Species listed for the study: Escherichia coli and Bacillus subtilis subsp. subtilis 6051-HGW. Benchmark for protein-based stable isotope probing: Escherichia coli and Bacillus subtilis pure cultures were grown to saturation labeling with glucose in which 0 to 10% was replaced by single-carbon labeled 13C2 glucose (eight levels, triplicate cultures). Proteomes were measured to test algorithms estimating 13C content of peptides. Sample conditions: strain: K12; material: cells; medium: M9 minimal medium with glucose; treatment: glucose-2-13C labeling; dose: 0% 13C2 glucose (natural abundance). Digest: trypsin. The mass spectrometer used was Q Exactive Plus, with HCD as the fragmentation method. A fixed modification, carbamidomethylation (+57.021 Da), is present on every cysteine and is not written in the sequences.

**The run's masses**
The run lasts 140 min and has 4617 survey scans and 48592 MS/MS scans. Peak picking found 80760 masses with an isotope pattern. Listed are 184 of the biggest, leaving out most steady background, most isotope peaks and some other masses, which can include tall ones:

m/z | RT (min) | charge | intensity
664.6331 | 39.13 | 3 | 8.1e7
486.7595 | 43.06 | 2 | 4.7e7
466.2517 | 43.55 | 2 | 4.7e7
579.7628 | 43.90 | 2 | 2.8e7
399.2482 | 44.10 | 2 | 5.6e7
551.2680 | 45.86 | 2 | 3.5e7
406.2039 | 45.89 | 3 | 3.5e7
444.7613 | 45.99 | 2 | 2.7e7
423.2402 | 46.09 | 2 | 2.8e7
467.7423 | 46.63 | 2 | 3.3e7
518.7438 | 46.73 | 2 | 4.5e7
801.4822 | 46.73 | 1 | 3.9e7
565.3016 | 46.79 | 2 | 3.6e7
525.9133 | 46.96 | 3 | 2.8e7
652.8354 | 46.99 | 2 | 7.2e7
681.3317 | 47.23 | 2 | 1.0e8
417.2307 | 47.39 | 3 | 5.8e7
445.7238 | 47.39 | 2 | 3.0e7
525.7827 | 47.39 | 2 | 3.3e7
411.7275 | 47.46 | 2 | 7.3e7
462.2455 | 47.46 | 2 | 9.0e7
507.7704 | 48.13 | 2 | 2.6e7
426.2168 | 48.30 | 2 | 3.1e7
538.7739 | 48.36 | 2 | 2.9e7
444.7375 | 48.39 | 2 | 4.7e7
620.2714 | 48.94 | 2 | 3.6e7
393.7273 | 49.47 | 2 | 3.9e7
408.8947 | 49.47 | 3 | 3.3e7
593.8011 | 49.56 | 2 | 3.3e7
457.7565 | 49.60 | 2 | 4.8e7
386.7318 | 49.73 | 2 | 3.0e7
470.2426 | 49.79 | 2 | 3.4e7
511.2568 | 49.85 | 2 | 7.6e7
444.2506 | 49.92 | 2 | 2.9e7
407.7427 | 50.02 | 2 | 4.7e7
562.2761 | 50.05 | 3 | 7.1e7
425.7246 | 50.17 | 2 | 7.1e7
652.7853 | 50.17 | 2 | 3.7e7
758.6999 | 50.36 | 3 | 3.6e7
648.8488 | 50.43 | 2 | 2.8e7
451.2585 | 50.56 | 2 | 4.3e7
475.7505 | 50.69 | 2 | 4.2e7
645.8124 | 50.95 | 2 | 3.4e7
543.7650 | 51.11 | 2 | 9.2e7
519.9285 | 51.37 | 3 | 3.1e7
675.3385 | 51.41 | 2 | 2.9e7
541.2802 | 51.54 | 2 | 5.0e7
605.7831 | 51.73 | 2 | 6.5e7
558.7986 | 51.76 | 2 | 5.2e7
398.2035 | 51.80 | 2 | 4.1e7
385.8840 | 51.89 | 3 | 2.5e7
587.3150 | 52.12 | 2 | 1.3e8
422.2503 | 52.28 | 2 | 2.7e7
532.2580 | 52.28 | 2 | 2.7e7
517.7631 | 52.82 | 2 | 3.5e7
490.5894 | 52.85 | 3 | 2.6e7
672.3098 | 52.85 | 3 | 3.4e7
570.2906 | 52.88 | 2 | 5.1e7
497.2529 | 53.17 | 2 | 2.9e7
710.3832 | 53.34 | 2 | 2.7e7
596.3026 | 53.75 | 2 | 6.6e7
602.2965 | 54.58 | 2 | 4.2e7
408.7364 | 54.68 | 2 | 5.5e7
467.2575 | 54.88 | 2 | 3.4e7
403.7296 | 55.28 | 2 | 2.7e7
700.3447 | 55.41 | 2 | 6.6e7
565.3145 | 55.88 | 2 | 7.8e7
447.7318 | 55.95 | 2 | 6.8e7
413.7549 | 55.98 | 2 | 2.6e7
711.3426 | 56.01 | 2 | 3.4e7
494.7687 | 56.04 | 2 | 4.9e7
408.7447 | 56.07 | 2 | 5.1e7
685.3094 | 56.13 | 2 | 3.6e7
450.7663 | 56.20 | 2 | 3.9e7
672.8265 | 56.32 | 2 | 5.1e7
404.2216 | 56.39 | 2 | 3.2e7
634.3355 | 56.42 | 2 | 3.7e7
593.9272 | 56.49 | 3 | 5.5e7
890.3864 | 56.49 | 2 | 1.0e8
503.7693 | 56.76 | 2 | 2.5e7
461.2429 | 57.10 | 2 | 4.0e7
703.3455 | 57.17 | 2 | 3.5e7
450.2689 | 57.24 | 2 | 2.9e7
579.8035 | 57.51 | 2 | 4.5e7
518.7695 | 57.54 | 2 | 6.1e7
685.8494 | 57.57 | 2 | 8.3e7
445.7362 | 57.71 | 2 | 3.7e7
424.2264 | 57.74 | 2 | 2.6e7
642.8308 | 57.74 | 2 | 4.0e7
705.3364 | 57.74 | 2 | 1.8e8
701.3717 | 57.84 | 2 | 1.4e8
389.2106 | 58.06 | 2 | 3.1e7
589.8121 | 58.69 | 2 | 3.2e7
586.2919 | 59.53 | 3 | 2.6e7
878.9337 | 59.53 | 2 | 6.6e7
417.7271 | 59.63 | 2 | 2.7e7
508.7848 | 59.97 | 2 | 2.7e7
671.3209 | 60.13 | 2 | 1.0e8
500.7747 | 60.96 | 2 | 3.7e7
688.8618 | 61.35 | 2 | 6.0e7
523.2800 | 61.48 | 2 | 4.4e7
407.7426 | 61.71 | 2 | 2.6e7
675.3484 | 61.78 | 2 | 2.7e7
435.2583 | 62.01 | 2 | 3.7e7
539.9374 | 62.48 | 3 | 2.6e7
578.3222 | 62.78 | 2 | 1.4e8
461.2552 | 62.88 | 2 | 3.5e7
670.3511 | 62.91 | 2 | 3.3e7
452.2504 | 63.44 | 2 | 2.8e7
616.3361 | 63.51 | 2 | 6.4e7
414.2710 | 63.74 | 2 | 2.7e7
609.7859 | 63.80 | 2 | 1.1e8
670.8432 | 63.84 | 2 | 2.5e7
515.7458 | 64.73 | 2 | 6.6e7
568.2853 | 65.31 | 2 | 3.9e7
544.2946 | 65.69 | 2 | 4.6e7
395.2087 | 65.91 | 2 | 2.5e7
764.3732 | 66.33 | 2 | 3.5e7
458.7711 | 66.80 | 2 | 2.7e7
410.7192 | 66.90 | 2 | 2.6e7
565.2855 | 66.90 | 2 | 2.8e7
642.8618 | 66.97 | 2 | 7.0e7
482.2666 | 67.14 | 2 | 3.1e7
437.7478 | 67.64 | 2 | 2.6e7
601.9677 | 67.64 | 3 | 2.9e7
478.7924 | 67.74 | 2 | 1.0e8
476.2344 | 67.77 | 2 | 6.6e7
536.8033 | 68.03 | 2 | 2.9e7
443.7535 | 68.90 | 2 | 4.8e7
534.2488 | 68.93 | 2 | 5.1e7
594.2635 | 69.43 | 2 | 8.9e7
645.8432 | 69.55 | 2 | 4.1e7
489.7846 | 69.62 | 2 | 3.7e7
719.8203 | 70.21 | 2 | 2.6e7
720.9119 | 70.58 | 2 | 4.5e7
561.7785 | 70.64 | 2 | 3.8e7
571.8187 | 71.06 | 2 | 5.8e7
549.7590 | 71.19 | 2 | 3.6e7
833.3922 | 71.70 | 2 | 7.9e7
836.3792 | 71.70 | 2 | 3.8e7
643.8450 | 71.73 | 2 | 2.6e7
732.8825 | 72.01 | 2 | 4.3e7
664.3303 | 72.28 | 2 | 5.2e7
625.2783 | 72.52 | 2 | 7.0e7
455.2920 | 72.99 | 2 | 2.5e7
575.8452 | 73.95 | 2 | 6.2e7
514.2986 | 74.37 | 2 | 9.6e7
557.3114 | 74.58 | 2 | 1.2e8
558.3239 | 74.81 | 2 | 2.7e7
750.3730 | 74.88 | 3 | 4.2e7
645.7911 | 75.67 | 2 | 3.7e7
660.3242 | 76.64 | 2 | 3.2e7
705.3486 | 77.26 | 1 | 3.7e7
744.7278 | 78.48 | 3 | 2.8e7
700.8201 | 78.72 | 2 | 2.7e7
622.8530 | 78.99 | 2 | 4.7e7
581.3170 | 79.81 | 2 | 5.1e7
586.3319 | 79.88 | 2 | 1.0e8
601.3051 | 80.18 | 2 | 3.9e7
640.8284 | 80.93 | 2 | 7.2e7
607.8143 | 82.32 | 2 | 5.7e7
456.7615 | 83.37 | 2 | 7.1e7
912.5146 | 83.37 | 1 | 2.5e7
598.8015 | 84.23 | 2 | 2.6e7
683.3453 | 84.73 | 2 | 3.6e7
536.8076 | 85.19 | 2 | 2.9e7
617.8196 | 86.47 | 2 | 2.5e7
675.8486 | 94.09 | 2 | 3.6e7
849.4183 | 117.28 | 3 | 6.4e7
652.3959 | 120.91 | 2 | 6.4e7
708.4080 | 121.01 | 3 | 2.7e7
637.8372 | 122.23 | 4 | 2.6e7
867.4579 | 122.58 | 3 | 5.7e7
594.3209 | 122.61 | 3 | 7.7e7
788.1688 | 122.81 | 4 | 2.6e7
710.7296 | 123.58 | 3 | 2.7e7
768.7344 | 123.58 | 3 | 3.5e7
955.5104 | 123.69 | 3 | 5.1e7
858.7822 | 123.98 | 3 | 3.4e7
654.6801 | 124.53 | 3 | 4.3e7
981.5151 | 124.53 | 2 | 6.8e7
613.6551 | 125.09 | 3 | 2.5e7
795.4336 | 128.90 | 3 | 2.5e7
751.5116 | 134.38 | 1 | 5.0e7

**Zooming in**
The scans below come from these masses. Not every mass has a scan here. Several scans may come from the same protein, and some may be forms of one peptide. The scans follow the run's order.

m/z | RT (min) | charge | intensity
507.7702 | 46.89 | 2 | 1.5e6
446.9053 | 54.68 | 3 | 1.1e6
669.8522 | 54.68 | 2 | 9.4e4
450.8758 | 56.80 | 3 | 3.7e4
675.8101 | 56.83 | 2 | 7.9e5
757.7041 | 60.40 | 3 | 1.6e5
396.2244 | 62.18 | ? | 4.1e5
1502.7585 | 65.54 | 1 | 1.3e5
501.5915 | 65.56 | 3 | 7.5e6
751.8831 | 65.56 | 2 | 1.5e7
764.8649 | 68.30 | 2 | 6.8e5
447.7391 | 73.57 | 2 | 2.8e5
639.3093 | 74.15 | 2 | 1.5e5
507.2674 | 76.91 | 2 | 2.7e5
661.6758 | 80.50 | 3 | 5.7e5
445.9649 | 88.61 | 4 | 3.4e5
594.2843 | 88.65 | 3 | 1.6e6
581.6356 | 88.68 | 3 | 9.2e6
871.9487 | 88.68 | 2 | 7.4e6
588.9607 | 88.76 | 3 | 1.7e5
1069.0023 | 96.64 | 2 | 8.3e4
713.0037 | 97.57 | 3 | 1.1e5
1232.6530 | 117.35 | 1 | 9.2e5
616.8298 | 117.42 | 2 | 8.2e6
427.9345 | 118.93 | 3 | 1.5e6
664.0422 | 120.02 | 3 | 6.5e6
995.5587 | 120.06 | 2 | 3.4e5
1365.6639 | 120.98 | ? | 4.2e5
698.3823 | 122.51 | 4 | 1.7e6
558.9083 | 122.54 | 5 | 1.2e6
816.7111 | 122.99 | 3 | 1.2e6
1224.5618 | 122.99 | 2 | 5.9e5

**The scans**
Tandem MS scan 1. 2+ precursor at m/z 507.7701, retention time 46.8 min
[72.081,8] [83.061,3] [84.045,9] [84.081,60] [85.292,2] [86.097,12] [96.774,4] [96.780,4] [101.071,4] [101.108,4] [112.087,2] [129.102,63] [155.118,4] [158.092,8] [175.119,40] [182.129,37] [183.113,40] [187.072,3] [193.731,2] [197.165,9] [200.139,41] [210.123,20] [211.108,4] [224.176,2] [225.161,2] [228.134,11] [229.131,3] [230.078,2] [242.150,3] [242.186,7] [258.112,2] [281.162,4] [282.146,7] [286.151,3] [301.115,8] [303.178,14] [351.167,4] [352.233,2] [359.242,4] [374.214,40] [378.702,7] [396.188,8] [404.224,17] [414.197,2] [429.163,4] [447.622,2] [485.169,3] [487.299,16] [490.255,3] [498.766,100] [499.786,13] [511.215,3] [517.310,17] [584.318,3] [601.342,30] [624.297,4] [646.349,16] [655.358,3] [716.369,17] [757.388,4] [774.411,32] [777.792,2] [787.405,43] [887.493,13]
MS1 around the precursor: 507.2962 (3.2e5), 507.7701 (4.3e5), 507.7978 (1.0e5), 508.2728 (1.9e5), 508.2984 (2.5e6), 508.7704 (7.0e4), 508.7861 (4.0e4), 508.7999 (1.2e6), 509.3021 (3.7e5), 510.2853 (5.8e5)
Peptide: QVADNLAQR (confidence 0.99)
From: 3-deoxy-manno-octulosonate cytidylyltransferase (kdsB, P04951)
Annotation: 175.119 y1, 303.178 y2, 374.214 y3, 487.299 y4, 601.342 y5, 716.369 y6, 787.405 y7, 228.134 b2, 414.197 b4, 158.092 y1-NH3, 286.151 y2-NH3, 584.318 y5-NH3, 210.123 b2-H2O, 211.108 b2-NH3, 281.162 b3-H2O, 282.146 b3-NH3, 396.188 b4-H2O, 511.215 b5-NH3, 624.297 b6-NH3, 101.071 a1, 200.139 a2, 498.766 prec-H2O²⁺, 187.072 int AD, 230.078 int DN, 301.115 int ADN, 72.081 immonium V, 84.045 immonium Q-NH3, 86.097 immonium L/I, 112.087 immonium R-NH3
Probable co-eluting peptide: KLQELGATR [z=2] - 242.186 b2, 404.224 y4, 517.310 y5, 646.349 y6, 774.411 y7, 887.493 y8

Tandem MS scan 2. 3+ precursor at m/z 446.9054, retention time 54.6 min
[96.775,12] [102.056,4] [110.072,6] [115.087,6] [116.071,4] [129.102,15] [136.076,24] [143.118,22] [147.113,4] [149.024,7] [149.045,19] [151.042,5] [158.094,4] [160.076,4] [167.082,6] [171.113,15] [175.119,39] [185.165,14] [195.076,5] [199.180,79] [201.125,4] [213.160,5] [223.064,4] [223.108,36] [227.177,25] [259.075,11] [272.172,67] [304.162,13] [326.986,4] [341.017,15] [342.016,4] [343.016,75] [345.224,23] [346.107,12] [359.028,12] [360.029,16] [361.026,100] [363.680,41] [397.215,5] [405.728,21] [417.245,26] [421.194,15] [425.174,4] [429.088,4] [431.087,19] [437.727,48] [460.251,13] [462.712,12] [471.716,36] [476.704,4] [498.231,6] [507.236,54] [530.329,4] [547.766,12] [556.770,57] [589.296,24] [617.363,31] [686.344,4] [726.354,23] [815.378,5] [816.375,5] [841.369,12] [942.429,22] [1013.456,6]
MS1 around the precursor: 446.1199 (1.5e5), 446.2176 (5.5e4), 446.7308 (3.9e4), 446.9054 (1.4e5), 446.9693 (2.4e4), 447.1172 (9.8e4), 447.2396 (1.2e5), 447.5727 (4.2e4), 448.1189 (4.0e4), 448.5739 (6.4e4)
Peptide: IIVATDHEDVAR (confidence 0.99)
From: 3-deoxy-manno-octulosonate cytidylyltransferase (kdsB, P04951)
Annotation: 175.119 y1, 345.224 y3, 460.251 y4, 589.296 y5, 726.354 y6, 363.680 y6²⁺, 421.194 y7²⁺, 942.429 y8, 471.716 y8²⁺, 1013.456 y9, 507.236 y9²⁺, 556.770 y10²⁺, 227.177 b2, 158.094 y1-NH3, 462.712 y8-H2O²⁺, 498.231 y9-H2O²⁺, 547.766 y10-H2O²⁺, 199.180 a2, 143.118 int VA-CO, 171.113 int VA, 185.165 int IV-CO, 213.160 int IV, 425.174 int ATDH, 102.056 immonium E, 110.072 immonium H

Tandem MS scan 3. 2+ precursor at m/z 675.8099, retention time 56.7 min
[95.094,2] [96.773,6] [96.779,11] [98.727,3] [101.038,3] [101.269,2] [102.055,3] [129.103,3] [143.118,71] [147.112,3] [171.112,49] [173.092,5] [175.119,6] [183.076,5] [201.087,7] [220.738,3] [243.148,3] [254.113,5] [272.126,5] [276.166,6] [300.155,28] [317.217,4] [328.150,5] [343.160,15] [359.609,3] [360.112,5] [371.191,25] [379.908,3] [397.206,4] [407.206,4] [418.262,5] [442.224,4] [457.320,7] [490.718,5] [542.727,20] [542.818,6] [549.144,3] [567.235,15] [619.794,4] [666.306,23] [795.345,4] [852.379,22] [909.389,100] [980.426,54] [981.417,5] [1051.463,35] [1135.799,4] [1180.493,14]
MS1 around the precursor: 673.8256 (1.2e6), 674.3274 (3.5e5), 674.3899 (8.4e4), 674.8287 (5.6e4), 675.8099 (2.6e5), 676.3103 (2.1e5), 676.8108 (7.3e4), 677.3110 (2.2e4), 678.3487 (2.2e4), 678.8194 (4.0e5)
Peptide: AVEAAGGEVCMTR (confidence 0.99)
From: 3-deoxy-manno-octulosonate cytidylyltransferase (kdsB, P04951)
Annotation: 175.119 y1, 276.166 y2, 407.206 y3, 567.235 y4, 666.306 y5, 795.345 y6, 909.389 y8, 980.426 y9, 490.718 y9²⁺, 1051.463 y10, 1180.493 y11, 171.112 b2, 300.155 b3, 371.191 b4, 442.224 b5, 143.118 a2, 173.092 int EA-CO, 183.076 int EA-H2O, 201.087 int EA, 254.113 int EAA-H2O, 272.126 int EAA, 343.160 int GGEV, 102.055 immonium E

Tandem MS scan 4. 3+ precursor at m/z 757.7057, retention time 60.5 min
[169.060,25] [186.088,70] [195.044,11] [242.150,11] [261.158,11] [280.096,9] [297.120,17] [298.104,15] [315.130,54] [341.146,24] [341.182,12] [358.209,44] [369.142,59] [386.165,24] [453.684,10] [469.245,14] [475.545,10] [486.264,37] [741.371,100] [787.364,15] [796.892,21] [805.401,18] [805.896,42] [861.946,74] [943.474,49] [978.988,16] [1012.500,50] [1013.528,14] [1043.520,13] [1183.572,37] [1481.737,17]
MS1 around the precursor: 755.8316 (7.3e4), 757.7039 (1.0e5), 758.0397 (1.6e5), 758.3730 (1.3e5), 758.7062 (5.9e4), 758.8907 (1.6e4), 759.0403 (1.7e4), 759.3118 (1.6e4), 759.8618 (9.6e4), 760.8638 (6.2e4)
Peptide: ANEAYLQGQLGNPKGEDQPNK (confidence 0.99)
From: Fructose-bisphosphate aldolase class 2 (fbaA, P0AB72)
Annotation: 261.158 y2, 358.209 y3, 486.264 y4, 787.364 y7, 1012.500 y9, 1183.572 y11, 1481.737 y14, 741.371 y14²⁺, 805.401 y15²⁺, 861.946 y16²⁺, 943.474 y17²⁺, 978.988 y18²⁺, 1043.520 y19²⁺, 186.088 b2, 315.130 b3, 386.165 b4, 341.182 y3-NH3, 469.245 y4-NH3, 796.892 y15-NH3²⁺, 169.060 b2-NH3, 297.120 b3-H2O, 298.104 b3-NH3, 369.142 b4-NH3, 242.150 int LQ, 341.146 int DQP

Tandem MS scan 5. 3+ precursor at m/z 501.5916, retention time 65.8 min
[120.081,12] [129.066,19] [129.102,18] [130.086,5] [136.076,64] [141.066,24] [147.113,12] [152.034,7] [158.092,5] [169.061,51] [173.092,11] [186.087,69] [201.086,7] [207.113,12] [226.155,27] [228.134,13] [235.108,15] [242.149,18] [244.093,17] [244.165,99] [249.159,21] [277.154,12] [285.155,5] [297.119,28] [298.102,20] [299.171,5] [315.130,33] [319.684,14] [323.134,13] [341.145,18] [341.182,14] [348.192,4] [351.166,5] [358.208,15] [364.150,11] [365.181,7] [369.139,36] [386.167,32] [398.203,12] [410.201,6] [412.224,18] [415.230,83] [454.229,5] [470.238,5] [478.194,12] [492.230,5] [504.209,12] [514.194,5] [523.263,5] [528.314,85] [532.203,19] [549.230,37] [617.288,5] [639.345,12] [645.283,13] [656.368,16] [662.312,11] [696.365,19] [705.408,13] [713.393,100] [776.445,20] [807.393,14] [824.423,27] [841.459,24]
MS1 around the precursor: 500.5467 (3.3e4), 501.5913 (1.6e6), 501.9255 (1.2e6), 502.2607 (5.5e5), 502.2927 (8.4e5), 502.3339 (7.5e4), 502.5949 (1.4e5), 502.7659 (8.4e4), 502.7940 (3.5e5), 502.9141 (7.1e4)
Relative to scan 4, this peptide measures about 768.34 Da lighter. Shared peaks include scan 4's b2, b3 and b4. Shifted by that mass: scan 4's y9 to 244.165 (y2 here), y11 to 415.230 (y4 here), y14 to 713.393 (y7 here).
Peptide: ANEAYLQGQLGNPK (confidence 0.99)
From: Fructose-bisphosphate aldolase class 2 (fbaA, P0AB72)
Annotation: 147.113 y1, 244.165 y2, 358.208 y3, 415.230 y4, 528.314 y5, 656.368 y6, 713.393 y7, 841.459 y8, 186.087 b2, 315.130 b3, 386.167 b4, 549.230 b5, 662.312 b6, 129.102 y1-H2O, 130.086 y1-NH3, 226.155 y2-H2O, 341.182 y3-NH3, 398.203 y4-NH3, 639.345 y6-NH3, 696.365 y7-NH3, 824.423 y8-NH3, 169.061 b2-NH3, 297.119 b3-H2O, 298.102 b3-NH3, 369.139 b4-NH3, 532.203 b5-NH3, 645.283 b6-NH3, 158.092 a2, 173.092 int EA-CO, 201.086 int EA, 207.113 int AY-CO, 235.108 int AY, 242.149 int LQ, 244.093 int NE, 249.159 int YL-CO, 277.154 int YL, 285.155 int LGN, 299.171 int LQG, 348.192 int AYL, 364.150 int EAY, 478.194 int NEAY, 136.076 immonium Y

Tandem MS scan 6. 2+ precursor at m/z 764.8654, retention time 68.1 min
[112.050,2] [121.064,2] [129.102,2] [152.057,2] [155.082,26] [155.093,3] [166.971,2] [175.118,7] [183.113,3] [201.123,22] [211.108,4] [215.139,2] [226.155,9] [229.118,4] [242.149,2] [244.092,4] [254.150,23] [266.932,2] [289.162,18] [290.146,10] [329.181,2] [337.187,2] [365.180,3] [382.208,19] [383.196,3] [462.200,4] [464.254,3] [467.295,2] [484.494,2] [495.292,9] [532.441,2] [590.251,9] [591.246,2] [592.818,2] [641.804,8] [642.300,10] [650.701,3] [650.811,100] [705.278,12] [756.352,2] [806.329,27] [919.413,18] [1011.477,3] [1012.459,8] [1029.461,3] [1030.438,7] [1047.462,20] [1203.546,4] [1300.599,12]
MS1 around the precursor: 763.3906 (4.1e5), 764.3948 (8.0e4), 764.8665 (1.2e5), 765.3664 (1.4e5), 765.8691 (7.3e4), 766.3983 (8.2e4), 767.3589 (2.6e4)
Peptide: EVPGVQLTNEGDN[Deamidated]R (confidence 0.50); EVPGVQLTN[Deamidated]EGDNR (confidence 0.50)
The peaks do not settle the modification site.
From: Colicin I receptor (cirA, P17315)
Annotation (top candidate): 175.118 y1, 290.146 y2, 462.200 y4, 591.246 y5, 705.278 y6, 806.329 y7, 919.413 y8, 1047.462 y9, 1203.546 y11, 1300.599 y12, 650.811 y12²⁺, 229.118 b2, 383.196 b4, 1029.461 y9-H2O, 1030.438 y9-NH3, 641.804 y12-H2O²⁺, 642.300 y12-NH3²⁺, 211.108 b2-H2O, 365.180 b4-H2O, 464.254 b5-H2O, 201.123 a2, 756.352 prec-NH3²⁺, 155.082 int PG, 215.139 int LT, 242.149 int QL, 244.092 int NE, 254.150 int VPG, 329.181 int LTN, 382.208 int PGVQ, 495.292 int PGVQL

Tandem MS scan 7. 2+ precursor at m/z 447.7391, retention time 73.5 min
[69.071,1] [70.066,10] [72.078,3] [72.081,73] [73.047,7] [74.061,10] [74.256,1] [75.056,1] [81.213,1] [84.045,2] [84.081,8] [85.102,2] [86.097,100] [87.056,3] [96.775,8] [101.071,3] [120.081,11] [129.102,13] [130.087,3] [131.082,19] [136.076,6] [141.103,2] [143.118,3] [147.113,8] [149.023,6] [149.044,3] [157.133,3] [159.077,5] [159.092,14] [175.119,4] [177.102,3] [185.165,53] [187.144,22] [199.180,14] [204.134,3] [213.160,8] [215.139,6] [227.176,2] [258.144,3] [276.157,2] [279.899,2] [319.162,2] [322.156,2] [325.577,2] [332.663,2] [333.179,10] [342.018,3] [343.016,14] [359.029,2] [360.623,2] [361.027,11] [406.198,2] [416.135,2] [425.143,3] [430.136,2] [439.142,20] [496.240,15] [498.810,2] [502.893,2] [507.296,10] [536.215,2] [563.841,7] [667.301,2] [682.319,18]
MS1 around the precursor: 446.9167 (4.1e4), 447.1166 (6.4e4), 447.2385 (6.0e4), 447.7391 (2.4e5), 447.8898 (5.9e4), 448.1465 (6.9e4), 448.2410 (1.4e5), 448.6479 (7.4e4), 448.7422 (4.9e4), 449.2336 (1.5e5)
Peptide: VLWYGEK (confidence 0.99)
From: 3-deoxy-manno-octulosonate cytidylyltransferase (kdsB, P04951)
Annotation: 147.113 y1, 276.157 y2, 333.179 y3, 496.240 y4, 682.319 y5, 213.160 b2, 129.102 y1-H2O, 130.087 y1-NH3, 258.144 y2-H2O, 185.165 a2, 536.215 int WYGE, 72.081 immonium V, 84.045 immonium E-H2O, 84.081 immonium K-NH3, 86.097 immonium L/I, 136.076 immonium Y, 159.092 immonium W

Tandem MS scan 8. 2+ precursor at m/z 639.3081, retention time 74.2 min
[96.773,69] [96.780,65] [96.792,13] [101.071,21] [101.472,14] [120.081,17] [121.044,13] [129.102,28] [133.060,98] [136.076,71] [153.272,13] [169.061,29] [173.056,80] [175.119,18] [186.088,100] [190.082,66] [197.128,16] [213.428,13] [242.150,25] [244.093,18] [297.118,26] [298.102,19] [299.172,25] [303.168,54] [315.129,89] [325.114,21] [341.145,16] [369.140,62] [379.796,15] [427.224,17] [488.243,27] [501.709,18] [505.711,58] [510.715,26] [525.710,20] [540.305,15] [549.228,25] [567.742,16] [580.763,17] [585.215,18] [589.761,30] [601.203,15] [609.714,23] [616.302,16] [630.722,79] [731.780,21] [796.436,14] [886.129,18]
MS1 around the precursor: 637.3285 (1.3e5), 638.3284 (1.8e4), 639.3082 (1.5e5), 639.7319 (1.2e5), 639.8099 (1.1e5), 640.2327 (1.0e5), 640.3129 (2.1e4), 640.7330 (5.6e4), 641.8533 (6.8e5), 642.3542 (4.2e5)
Against scan 5, the neutral mass is about 225.15 Da lighter. Recurring here: that scan's b2, b3 and b5. Shifted by that mass: that scan's y3 to 133.060 (y1 here), y4 to 190.082 (y2 here), y5 to 303.168 (y3 here), y7 to 488.243 (y5 here), y8 to 616.302 (y6 here).
Peptide: ANEAYLQGQLGN (confidence 0.99)
From: Fructose-bisphosphate aldolase class 2 (fbaA, P0AB72)
Annotation: 133.060 y1, 190.082 y2, 303.168 y3, 488.243 y5, 616.302 y6, 186.088 b2, 315.129 b3, 549.228 b5, 173.056 y2-NH3, 169.061 b2-NH3, 297.118 b3-H2O, 298.102 b3-NH3, 369.140 b4-NH3, 242.150 int LQ, 244.093 int NE, 299.172 int LQG, 101.071 immonium Q, 136.076 immonium Y

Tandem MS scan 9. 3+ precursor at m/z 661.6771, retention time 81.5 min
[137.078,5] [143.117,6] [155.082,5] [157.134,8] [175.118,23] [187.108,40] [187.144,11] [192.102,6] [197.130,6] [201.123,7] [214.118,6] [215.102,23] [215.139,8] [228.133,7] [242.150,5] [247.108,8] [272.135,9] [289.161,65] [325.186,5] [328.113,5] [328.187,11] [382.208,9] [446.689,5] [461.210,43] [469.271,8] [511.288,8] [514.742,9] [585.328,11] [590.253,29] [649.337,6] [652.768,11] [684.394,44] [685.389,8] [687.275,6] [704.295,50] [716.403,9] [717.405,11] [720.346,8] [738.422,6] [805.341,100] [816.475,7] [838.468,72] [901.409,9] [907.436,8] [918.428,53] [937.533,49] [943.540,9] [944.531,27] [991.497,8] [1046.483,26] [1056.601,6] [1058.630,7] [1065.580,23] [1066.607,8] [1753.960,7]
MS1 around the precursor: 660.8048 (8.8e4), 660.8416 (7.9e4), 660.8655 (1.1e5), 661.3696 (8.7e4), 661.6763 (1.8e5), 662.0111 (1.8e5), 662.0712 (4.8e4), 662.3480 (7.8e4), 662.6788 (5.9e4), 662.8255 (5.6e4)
Peptide: DVLKEVPGVQLTNEGDNR (confidence 0.99)
From: Colicin I receptor (cirA, P17315)
Annotation: 175.118 y1, 289.161 y2, 461.210 y4, 590.253 y5, 704.295 y6, 805.341 y7, 918.428 y8, 1046.483 y9, 215.102 b2, 328.187 b3, 585.328 b5, 684.394 b6, 838.468 b8, 937.533 b9, 469.271 b9²⁺, 1065.580 b10, 272.135 y2-NH3, 687.275 y6-NH3, 901.409 y8-NH3, 514.742 y9-H2O²⁺, 187.108 a2, 155.082 int PG, 187.144 int LT-CO, 197.130 int VP, 215.139 int LT, 228.133 int VQ, 242.150 int QL, 382.208 int PGVQ

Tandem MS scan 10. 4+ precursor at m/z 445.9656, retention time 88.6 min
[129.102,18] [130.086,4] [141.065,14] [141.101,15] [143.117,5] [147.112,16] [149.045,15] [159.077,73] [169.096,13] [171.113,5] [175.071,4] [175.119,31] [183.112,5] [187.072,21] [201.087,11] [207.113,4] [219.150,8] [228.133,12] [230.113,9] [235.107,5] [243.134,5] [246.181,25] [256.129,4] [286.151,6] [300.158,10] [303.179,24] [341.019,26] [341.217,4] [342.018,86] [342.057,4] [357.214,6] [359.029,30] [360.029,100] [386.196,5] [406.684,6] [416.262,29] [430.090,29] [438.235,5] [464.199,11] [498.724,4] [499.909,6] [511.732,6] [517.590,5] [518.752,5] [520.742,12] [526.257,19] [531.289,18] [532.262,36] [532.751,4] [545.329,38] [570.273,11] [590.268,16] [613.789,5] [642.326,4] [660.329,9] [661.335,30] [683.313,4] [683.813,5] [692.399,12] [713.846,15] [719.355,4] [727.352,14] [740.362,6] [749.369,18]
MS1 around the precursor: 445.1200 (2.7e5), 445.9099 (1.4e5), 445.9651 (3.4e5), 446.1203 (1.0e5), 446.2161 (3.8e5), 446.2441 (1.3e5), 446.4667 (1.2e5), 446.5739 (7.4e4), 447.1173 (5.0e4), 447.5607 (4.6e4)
Peptide: DAPASISVITQEDLQR with a calcium ion in place of two protons (+37.947 Da) (unlocalised) (confidence 0.90)
From: Colicin I receptor (cirA, P17315)
Annotation: 175.119 y1, 303.179 y2, 416.262 y3, 531.289 y4, 464.199 y7²⁺, 520.742 y8²⁺, 570.273 y9²⁺, 613.789 y10²⁺, 713.846 y12²⁺, 749.369 y13²⁺, 187.072 b2, 286.151 y2-NH3, 511.732 y8-H2O²⁺, 740.362 y13-H2O²⁺, 159.077 a2, 256.129 a3

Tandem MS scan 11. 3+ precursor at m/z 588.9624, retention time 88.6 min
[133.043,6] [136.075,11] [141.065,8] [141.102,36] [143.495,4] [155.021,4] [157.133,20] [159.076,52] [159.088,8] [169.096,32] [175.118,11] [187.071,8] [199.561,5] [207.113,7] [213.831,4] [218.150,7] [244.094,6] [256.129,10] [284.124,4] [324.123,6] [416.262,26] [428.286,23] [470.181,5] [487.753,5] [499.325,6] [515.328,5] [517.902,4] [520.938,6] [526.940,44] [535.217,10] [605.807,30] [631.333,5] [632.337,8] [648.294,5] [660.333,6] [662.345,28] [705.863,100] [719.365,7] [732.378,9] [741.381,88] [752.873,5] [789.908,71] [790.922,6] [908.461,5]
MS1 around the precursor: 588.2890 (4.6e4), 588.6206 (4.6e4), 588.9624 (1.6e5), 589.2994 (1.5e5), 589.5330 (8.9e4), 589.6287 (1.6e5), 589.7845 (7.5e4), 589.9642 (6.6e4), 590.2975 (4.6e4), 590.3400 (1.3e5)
Against scan 10, this peptide measures about 15.97 Da lighter. Shared peaks include that scan's b2, y1 and y3. Moved by the same mass, divided by the ion's charge: that scan's y10²⁺ to 605.807, y12²⁺ to 705.863.
Peptide: DAPASISVITQEDLQR and a sodium ion in place of a proton (+21.982 Da), position not fixed by the fragments (confidence 0.90)
From: Colicin I receptor (cirA, P17315)
Annotation: 175.118 y1, 416.262 y3, 605.807 y10²⁺, 662.345 y11²⁺, 705.863 y12²⁺, 789.908 y14²⁺, 526.940 y14³⁺, 187.071 b2, 284.124 b3, 741.381 b8, 732.378 y13-H2O²⁺, 159.076 a2, 256.129 a3, 141.102 int AP-CO, 169.096 int AP

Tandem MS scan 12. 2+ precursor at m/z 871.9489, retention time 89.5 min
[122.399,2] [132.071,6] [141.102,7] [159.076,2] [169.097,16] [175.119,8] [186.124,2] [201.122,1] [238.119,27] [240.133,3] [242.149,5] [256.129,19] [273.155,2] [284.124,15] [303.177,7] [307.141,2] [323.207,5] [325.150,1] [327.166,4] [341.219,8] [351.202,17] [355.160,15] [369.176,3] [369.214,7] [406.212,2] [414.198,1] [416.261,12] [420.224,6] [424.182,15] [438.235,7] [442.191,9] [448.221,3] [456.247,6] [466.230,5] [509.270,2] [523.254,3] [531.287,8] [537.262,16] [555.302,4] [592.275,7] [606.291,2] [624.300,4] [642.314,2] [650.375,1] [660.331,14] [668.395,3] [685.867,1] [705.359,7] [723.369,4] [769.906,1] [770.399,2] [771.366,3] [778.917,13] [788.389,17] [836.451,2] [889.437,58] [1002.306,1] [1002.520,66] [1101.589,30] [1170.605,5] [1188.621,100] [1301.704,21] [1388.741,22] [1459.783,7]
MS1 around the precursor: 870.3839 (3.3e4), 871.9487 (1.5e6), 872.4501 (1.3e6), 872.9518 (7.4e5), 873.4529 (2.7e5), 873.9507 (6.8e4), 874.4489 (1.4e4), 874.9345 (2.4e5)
Relative to scan 11, this peptide measures about 21.98 Da lighter. Recurring here: that scan's b3, y1 and y3. Moved by the same mass, divided by the ion's charge: that scan's y14²⁺ to 778.917.
Peptide: DAPASISVITQEDLQR (confidence 0.99)
From: Colicin I receptor (cirA, P17315)
Annotation: 175.119 y1, 303.177 y2, 416.261 y3, 531.287 y4, 660.331 y5, 788.389 y6, 889.437 y7, 1002.520 y8, 1101.589 y9, 1188.621 y10, 1301.704 y11, 1388.741 y12, 1459.783 y13, 778.917 y14²⁺, 284.124 b3, 355.160 b4, 442.191 b5, 642.314 b7, 771.366 y6-NH3, 1170.605 y10-H2O, 685.867 y12-H2O²⁺, 769.906 y14-H2O²⁺, 770.399 y14-NH3²⁺, 424.182 b5-H2O, 537.262 b6-H2O, 624.300 b7-H2O, 723.369 b8-H2O, 836.451 b9-H2O, 159.076 a2, 256.129 a3, 327.166 a4, 414.198 a5, 141.102 int AP-CO, 169.097 int AP, 201.122 int SI, 240.133 int APA, 242.149 int LQ, 369.214 int PASI, 456.247 int PASIS

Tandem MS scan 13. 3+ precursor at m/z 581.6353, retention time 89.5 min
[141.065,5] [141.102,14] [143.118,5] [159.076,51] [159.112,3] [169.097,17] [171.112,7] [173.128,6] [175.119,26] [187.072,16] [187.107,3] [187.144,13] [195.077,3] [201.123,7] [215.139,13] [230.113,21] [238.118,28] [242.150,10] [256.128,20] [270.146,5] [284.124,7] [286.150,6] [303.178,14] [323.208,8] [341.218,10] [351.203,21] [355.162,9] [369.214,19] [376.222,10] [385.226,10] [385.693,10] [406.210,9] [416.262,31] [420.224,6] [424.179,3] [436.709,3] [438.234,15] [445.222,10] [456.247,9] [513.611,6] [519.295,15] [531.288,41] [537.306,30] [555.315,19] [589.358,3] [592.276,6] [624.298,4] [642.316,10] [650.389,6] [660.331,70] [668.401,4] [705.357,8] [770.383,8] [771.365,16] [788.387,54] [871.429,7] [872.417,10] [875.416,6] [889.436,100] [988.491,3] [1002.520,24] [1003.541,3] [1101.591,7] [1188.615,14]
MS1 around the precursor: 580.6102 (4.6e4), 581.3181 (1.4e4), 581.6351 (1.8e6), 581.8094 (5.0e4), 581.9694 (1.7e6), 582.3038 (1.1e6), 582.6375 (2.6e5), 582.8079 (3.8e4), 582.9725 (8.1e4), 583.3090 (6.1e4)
Same neutral mass as scan 12, at another charge and at about the same time. Shared peaks include scan 12's y3, y4, y5, y6, y7, y8, y9 and y10.
Peptide: DAPASISVITQEDLQR (confidence 0.99)
From: Colicin I receptor (cirA, P17315)
Annotation: 175.119 y1, 303.178 y2, 416.262 y3, 531.288 y4, 660.331 y5, 788.387 y6, 889.436 y7, 445.222 y7²⁺, 1002.520 y8, 1101.591 y9, 1188.615 y10, 187.072 b2, 284.124 b3, 355.162 b4, 286.150 y2-NH3, 770.383 y6-H2O, 771.365 y6-NH3, 385.693 y6-H2O²⁺, 871.429 y7-H2O, 872.417 y7-NH3, 436.709 y7-NH3²⁺, 424.179 b5-H2O, 624.298 b7-H2O, 159.076 a2, 256.128 a3, 141.102 int AP-CO, 159.112 int SV-CO, 169.097 int AP, 173.128 int SI-CO, 187.107 int SV, 187.144 int IT-CO, 201.123 int SI, 215.139 int IT, 230.113 int TQ, 242.150 int LQ, 369.214 int PASI, 456.247 int PASIS, 555.315 int PASISV

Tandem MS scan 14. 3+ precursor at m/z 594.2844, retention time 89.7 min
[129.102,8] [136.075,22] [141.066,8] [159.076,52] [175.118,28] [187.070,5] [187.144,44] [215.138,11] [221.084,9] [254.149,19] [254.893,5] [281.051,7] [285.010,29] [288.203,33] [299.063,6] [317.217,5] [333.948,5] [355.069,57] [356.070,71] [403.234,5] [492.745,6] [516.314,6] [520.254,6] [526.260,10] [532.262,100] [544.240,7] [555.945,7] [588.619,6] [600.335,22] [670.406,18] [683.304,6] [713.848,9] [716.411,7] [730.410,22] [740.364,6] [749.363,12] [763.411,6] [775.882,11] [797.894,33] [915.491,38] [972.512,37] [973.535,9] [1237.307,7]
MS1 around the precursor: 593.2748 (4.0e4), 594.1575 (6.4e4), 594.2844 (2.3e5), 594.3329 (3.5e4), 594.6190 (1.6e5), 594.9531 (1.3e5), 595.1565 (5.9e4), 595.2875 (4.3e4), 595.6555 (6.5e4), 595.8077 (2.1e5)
Peptide: DAPASISVITQEDLQR, carrying a calcium ion in place of two protons (+37.947 Da) at an undetermined site (confidence 0.30)
From: Colicin I receptor (cirA, P17315), if the peptide is right
Annotation: 175.118 y1, 713.848 y12²⁺, 749.363 y13²⁺, 797.894 y14²⁺, 532.262 y14³⁺, 555.945 y15³⁺, 187.070 b2, 740.364 y13-H2O²⁺, 159.076 a2, 588.619 prec-NH3³⁺

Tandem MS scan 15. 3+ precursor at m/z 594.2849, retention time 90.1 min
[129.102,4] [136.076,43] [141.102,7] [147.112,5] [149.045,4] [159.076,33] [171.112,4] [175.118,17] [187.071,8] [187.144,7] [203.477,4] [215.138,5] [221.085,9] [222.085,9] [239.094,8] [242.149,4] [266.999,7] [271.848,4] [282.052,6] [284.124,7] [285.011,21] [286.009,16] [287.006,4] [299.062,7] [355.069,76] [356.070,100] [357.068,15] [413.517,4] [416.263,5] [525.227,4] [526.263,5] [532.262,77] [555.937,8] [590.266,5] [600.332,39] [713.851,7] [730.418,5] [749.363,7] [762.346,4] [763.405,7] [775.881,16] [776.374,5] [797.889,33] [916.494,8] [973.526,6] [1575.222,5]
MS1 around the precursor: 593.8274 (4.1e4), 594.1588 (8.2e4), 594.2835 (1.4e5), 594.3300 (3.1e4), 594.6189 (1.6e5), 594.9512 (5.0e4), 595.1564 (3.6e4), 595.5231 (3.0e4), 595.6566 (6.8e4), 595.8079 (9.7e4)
Peptide: DAPASISVITQEDLQR + a calcium ion in place of two protons (+37.947 Da) (site open) (confidence 0.30)
From: Colicin I receptor (cirA, P17315), if the peptide is right
Annotation: 175.118 y1, 416.263 y3, 713.851 y12²⁺, 749.363 y13²⁺, 797.889 y14²⁺, 532.262 y14³⁺, 555.937 y15³⁺, 187.071 b2, 284.124 b3, 159.076 a2

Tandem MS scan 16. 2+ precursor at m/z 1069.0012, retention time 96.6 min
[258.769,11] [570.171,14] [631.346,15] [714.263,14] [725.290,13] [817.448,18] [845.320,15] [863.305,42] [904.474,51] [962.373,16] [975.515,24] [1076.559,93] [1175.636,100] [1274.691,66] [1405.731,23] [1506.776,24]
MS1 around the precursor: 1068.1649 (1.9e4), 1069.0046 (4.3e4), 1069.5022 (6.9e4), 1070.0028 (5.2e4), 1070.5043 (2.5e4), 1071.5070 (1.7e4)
Peptide: VDDDGETMVVTASSVEQNLK (confidence 0.90)
From: Colicin I receptor (cirA, P17315)
Annotation: 631.346 y5, 817.448 y7, 904.474 y8, 975.515 y9, 1076.559 y10, 1175.636 y11, 1274.691 y12, 1405.731 y13, 1506.776 y14, 863.305 b8, 962.373 b9, 714.263 b7-H2O

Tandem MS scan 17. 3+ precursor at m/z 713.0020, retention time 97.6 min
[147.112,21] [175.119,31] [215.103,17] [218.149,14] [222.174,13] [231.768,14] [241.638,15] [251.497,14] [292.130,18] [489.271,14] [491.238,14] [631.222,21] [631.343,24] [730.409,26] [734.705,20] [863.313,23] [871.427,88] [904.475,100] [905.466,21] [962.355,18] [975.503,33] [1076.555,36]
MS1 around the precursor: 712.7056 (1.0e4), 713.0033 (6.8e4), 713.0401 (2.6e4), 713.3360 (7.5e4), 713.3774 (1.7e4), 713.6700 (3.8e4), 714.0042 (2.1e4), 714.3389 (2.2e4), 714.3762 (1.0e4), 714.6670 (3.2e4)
The same neutral mass as scan 16, at another charge. Shared peaks include that scan's b8, y5, y8, y9 and y10.
Peptide: VDDDGETMVVTASSVEQNLK (confidence 0.90)
From: Colicin I receptor (cirA, P17315)
Annotation: 147.112 y1, 631.343 y5, 730.409 y6, 904.475 y8, 975.503 y9, 1076.555 y10, 215.103 b2, 631.222 b6, 863.313 b8

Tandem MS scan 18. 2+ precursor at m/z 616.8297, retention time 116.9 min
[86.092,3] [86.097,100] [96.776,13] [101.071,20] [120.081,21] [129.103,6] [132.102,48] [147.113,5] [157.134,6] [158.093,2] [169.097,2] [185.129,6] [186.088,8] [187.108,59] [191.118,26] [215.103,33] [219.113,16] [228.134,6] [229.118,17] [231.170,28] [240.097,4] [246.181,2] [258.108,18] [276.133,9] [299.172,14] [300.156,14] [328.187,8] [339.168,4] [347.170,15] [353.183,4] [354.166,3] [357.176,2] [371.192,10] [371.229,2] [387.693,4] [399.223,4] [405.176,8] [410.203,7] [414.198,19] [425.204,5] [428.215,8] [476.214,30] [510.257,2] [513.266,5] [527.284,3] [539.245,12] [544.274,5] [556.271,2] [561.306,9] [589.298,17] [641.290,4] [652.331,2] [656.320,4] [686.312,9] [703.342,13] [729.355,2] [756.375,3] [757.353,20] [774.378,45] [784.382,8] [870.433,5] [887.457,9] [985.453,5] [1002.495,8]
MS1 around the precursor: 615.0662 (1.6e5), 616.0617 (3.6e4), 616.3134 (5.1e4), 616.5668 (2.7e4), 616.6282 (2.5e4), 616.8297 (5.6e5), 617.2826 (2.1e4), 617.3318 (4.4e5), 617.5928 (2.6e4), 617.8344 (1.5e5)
Peptide: AFQELNAIDVL (confidence 0.99)
From: Fructose-bisphosphate aldolase class 2 (fbaA, P0AB72)
Annotation: 132.102 y1, 231.170 y2, 219.113 b2, 347.170 b3, 476.214 b4, 589.298 b5, 703.342 b6, 774.378 b7, 887.457 b8, 1002.495 b9, 328.187 y3-H2O, 686.312 b6-NH3, 756.375 b7-H2O, 757.353 b7-NH3, 870.433 b8-NH3, 191.118 a2, 561.306 a5, 157.134 int AI-CO, 158.093 int NA-CO, 185.129 int AI, 186.088 int NA, 187.108 int DV-CO, 215.103 int DV, 228.134 int LN, 229.118 int ID, 240.097 int QE-H2O, 258.108 int QE, 276.133 int FQ, 299.172 int LNA, 300.156 int AID, 339.168 int ELN-H2O, 353.183 int QEL-H2O, 357.176 int ELN, 371.192 int QEL, 399.223 int AIDV, 405.176 int FQE, 414.198 int NAID, 428.215 int ELNA, 86.097 immonium L/I, 101.071 immonium Q, 120.081 immonium F

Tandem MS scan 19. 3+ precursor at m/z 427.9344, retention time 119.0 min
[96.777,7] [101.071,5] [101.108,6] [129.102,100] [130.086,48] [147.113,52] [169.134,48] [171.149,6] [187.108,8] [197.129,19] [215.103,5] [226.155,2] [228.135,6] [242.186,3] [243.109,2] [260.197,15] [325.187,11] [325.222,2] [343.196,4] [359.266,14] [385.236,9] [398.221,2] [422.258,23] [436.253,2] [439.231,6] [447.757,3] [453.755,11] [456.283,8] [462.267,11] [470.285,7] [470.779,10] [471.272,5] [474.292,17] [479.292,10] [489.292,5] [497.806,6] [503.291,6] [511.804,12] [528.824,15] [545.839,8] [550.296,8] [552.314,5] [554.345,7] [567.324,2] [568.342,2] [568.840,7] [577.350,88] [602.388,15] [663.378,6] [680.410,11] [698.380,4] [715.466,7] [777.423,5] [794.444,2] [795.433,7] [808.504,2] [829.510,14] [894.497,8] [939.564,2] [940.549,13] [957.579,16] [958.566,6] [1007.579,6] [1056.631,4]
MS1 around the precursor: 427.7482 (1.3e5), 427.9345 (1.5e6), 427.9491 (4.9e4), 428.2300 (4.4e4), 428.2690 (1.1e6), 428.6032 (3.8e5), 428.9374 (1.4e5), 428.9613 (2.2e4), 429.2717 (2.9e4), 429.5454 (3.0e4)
Peptide: KPVQNLKDVLK (confidence 0.99)
From: Colicin I receptor (cirA, P17315)
Annotation: 147.113 y1, 260.197 y2, 359.266 y3, 474.292 y4, 602.388 y5, 715.466 y6, 829.510 y7, 957.579 y8, 479.292 y8²⁺, 1056.631 y9, 528.824 y9²⁺, 577.350 y10²⁺, 385.236 y10³⁺, 226.155 b2, 325.222 b3, 567.324 b5, 680.410 b6, 808.504 b7, 462.267 b8²⁺, 511.804 b9²⁺, 568.342 b10²⁺, 129.102 y1-H2O, 130.086 y1-NH3, 242.186 y2-H2O, 456.283 y4-H2O, 939.564 y8-H2O, 940.549 y8-NH3, 470.285 y8-H2O²⁺, 470.779 y8-NH3²⁺, 568.840 y10-NH3²⁺, 436.253 b4-NH3, 550.296 b5-NH3, 663.378 b6-NH3, 453.755 b8-NH3²⁺, 503.291 b9-NH3²⁺, 101.108 a1, 422.258 prec-NH3³⁺, 169.134 int PV-CO, 187.108 int DV-CO, 197.129 int PV, 215.103 int DV, 228.135 int VQ, 243.109 int QN, 325.187 int PVQ, 343.196 int KDV, 439.231 int PVQN, 552.314 int PVQNL, 101.071 immonium Q

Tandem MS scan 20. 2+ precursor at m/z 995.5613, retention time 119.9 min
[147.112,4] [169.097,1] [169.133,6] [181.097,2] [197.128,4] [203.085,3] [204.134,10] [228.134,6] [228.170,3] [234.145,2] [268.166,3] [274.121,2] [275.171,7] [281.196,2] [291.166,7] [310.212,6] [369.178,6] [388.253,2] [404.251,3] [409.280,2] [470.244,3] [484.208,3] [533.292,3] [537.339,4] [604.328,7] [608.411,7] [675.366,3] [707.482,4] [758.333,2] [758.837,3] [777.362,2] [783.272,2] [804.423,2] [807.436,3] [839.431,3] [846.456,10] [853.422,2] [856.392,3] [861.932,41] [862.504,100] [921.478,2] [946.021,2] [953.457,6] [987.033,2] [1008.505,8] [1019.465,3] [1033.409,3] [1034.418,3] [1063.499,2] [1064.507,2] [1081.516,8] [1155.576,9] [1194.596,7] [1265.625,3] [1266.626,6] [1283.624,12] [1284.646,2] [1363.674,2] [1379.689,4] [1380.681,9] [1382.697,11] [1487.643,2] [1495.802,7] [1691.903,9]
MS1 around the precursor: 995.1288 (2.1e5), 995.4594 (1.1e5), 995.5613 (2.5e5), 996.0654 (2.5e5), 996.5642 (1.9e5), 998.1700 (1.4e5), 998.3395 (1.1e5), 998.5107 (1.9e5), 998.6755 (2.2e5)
Peptide: VKAPVIVQFSNGGASFIAGK (confidence 0.99)
From: Fructose-bisphosphate aldolase class 2 (fbaA, P0AB72)
Annotation: 147.112 y1, 204.134 y2, 275.171 y3, 388.253 y4, 807.436 y9, 921.478 y10, 1008.505 y11, 1155.576 y12, 1283.624 y13, 1382.697 y14, 1495.802 y15, 1691.903 y17, 846.456 y17²⁺, 946.021 y19²⁺, 228.170 b2, 608.411 b6, 707.482 b7, 1265.625 y13-H2O, 281.196 b3-H2O, 987.033 prec-NH3²⁺, 268.166 int APV, 310.212 int PVI, 409.280 int PVIV, 537.339 int PVIVQ

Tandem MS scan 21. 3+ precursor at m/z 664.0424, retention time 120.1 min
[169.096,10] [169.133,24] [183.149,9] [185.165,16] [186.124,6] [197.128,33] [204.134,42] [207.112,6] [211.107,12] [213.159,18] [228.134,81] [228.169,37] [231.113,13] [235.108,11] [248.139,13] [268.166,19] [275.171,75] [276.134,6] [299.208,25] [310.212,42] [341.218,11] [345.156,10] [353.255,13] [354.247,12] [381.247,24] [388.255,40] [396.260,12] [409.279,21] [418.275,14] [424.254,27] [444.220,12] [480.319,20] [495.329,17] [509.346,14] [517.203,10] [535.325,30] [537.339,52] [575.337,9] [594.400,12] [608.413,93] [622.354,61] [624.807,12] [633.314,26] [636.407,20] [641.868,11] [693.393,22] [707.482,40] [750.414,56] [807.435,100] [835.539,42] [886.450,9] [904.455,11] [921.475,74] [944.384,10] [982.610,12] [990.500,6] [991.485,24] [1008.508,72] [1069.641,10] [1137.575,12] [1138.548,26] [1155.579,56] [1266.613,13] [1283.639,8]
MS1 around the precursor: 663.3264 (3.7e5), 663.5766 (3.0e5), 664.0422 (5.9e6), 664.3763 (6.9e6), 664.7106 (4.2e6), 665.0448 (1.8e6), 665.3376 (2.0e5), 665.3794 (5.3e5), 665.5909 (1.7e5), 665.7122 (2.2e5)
The same neutral mass as scan 20, at another charge and at about the same time. Recurring here: that scan's y2, y3, y4, y9, y10, y11, y12 and y13.
Peptide: VKAPVIVQFSNGGASFIAGK (confidence 0.99)
From: Fructose-bisphosphate aldolase class 2 (fbaA, P0AB72)
Annotation: 204.134 y2, 275.171 y3, 388.255 y4, 535.325 y5, 268.166 y5²⁺, 622.354 y6, 693.393 y7, 750.414 y8, 807.435 y9, 921.475 y10, 1008.508 y11, 1155.579 y12, 1283.639 y13, 228.169 b2, 299.208 b3, 396.260 b4, 495.329 b5, 608.413 b6, 707.482 b7, 354.247 b7²⁺, 835.539 b8, 418.275 b8²⁺, 982.610 b9, 1069.641 b10, 186.124 y2-H2O, 904.455 y10-NH3, 990.500 y11-H2O, 991.485 y11-NH3, 1137.575 y12-H2O, 1138.548 y12-NH3, 1266.613 y13-NH3, 633.314 y13-H2O²⁺, 169.096 int AP, 169.133 int PV-CO, 185.165 int VI-CO, 197.128 int PV, 207.112 int FS-CO, 213.159 int VI, 228.134 int VQ, 235.108 int FS, 248.139 int QF-CO, 276.134 int QF, 310.212 int PVI, 341.218 int IVQ, 381.247 int APVI, 409.279 int PVIV, 537.339 int PVIVQ

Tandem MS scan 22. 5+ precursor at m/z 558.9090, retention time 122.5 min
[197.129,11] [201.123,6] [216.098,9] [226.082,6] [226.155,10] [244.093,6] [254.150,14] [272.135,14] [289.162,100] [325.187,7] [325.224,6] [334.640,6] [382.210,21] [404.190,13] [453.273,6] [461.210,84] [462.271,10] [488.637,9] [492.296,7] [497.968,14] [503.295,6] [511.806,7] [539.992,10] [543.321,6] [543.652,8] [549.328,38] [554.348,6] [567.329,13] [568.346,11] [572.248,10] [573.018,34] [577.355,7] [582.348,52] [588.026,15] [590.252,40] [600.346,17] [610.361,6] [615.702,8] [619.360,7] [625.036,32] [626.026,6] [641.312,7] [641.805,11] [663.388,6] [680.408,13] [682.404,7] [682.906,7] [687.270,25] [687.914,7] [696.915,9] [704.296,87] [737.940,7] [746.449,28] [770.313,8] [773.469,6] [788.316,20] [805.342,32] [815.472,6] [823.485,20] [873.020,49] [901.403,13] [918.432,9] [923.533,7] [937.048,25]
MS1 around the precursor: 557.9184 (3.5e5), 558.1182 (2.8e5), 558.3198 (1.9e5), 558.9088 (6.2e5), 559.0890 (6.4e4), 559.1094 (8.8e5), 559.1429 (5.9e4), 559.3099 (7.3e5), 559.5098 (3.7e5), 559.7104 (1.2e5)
Relative to scan 9, the neutral mass is about 807.50 Da heavier. Shared peaks include scan 9's y2, y4, y5, y6, y7 and y8. Shifted by that mass, divided by the ion's charge: that scan's b9²⁺ to 873.020 (b16²⁺ here).
Peptide: KPVQNLKDVLKEVPGVQLTNEGDNR (confidence 0.99)
From: Colicin I receptor (cirA, P17315)
Annotation: 289.162 y2, 404.190 y3, 461.210 y4, 590.252 y5, 704.296 y6, 805.342 y7, 918.432 y8, 226.155 b2, 325.224 b3, 567.329 b5, 680.408 b6, 923.533 b8, 462.271 b8²⁺, 511.806 b9²⁺, 568.346 b10²⁺, 696.915 b12²⁺, 746.449 b13²⁺, 497.968 b13³⁺, 823.485 b15²⁺, 549.328 b15³⁺, 873.020 b16²⁺, 582.348 b16³⁺, 937.048 b17²⁺, 625.036 b17³⁺, 272.135 y2-NH3, 572.248 y5-H2O, 687.270 y6-NH3, 788.316 y7-NH3, 901.403 y8-NH3, 641.312 y12-H2O²⁺, 641.805 y12-NH3²⁺, 663.388 b6-NH3, 503.295 b9-NH3²⁺, 687.914 b12-H2O²⁺, 737.940 b13-NH3²⁺, 197.129 int PV, 216.098 int TN, 226.082 int NE-H2O, 244.093 int NE, 254.150 int VPG, 325.187 int PVQ, 382.210 int PGVQ

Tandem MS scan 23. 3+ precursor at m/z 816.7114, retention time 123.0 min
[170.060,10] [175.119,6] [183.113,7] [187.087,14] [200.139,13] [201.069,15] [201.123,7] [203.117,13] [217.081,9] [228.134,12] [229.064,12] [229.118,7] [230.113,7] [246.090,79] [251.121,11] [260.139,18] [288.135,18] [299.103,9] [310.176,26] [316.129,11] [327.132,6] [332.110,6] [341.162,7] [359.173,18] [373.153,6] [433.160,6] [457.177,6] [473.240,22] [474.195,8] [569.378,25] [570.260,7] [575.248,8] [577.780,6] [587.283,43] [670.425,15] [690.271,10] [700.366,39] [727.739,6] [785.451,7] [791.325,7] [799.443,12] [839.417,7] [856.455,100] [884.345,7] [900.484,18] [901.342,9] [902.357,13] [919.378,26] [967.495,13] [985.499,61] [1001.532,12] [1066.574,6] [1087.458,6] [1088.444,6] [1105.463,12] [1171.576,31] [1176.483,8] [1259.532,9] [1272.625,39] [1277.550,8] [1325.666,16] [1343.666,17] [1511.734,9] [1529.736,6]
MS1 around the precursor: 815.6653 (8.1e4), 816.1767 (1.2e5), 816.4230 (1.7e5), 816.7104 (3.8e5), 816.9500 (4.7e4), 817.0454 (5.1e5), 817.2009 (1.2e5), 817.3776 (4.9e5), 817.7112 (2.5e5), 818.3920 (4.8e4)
Peptide: MNIDTDTQWATWEGVLNYYK (confidence 0.99)
From: Fructose-bisphosphate aldolase class 2 (fbaA, P0AB72)
Annotation: 310.176 y2, 473.240 y3, 587.283 y4, 700.366 y5, 799.443 y6, 856.455 y7, 985.499 y8, 1171.576 y9, 1272.625 y10, 1343.666 y11, 1529.736 y12, 246.090 b2, 359.173 b3, 474.195 b4, 575.248 b5, 690.271 b6, 791.325 b7, 919.378 b8, 1105.463 b9, 1277.550 b11, 570.260 y4-NH3, 967.495 y8-H2O, 577.780 y9-NH3²⁺, 1325.666 y11-H2O, 1511.734 y12-H2O, 229.064 b2-NH3, 341.162 b3-H2O, 457.177 b4-NH3, 902.357 b8-NH3, 1087.458 b9-H2O, 1088.444 b9-NH3, 1259.532 b11-H2O, 200.139 int NI-CO, 201.123 int ID-CO, 217.081 int DT, 228.134 int NI, 229.118 int ID, 230.113 int TQ, 260.139 int TW-CO, 288.135 int TW, 316.129 int WE, 327.132 int YY, 332.110 int DTD, 373.153 int WEG

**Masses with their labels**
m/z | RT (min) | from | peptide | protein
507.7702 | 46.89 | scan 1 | QVADNLAQR | kdsB
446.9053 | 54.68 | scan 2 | IIVATDHEDVAR | kdsB
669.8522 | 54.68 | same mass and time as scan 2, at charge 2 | IIVATDHEDVAR | kdsB
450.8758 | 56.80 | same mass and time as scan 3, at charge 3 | AVEAAGGEVCMTR | kdsB
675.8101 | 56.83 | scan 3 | AVEAAGGEVCMTR | kdsB
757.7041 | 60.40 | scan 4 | ANEAYLQGQLGNPKGEDQPNK | fbaA
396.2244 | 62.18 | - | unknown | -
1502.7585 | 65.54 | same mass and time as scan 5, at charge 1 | ANEAYLQGQLGNPK | fbaA
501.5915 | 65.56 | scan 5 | ANEAYLQGQLGNPK | fbaA
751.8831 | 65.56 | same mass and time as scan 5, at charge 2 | ANEAYLQGQLGNPK | fbaA
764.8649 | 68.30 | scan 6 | EVPGVQLTNEGDN[Deamidated]R (site uncertain) | cirA
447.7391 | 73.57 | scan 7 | VLWYGEK | kdsB
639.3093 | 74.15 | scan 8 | ANEAYLQGQLGN | fbaA
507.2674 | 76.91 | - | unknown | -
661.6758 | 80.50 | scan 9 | DVLKEVPGVQLTNEGDNR | cirA
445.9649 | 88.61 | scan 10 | DAPASISVITQEDLQR with a calcium ion in place of two protons (+37.947 Da); the site is not settled | cirA
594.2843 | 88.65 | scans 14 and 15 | DAPASISVITQEDLQR plus a calcium ion in place of two protons (+37.947 Da), site not determined (only a guess) | cirA, if the peptide is right
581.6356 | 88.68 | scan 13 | DAPASISVITQEDLQR | cirA
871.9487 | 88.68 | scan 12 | DAPASISVITQEDLQR | cirA
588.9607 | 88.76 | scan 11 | DAPASISVITQEDLQR + a sodium ion in place of a proton (+21.982 Da) (site open) | cirA
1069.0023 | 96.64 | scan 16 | VDDDGETMVVTASSVEQNLK | cirA
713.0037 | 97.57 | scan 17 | VDDDGETMVVTASSVEQNLK | cirA
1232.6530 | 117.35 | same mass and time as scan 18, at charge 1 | AFQELNAIDVL | fbaA
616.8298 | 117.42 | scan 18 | AFQELNAIDVL | fbaA
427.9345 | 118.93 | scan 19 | KPVQNLKDVLK | cirA
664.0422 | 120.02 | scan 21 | VKAPVIVQFSNGGASFIAGK | fbaA
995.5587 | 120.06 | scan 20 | VKAPVIVQFSNGGASFIAGK | fbaA
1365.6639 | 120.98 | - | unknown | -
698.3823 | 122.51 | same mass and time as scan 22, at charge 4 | KPVQNLKDVLKEVPGVQLTNEGDNR | cirA
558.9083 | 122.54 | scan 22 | KPVQNLKDVLKEVPGVQLTNEGDNR | cirA
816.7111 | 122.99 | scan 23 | MNIDTDTQWATWEGVLNYYK | fbaA
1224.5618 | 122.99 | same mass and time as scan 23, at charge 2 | MNIDTDTQWATWEGVLNYYK | fbaA

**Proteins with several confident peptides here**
- Scans 1, 2, 3 and 7: 4 peptides of 3-deoxy-manno-octulosonate cytidylyltransferase (kdsB, P04951). These scans cover residues 45-69, 111-119 and 214-220 of its 248 residues.
- Scans 4, 5, 8, 18, 20, 21 and 23: 6 peptides of Fructose-bisphosphate aldolase class 2 (fbaA, P0AB72). These scans cover residues 53-72, 286-326 and 349-359 of its 359 residues.
- Scans 6, 9, 10, 11, 12, 13, 16, 17, 19 and 22: 6 peptides of Colicin I receptor (cirA, P17315). These scans cover residues 26-86 of its 663 residues. Scans 14 and 15 may belong here too.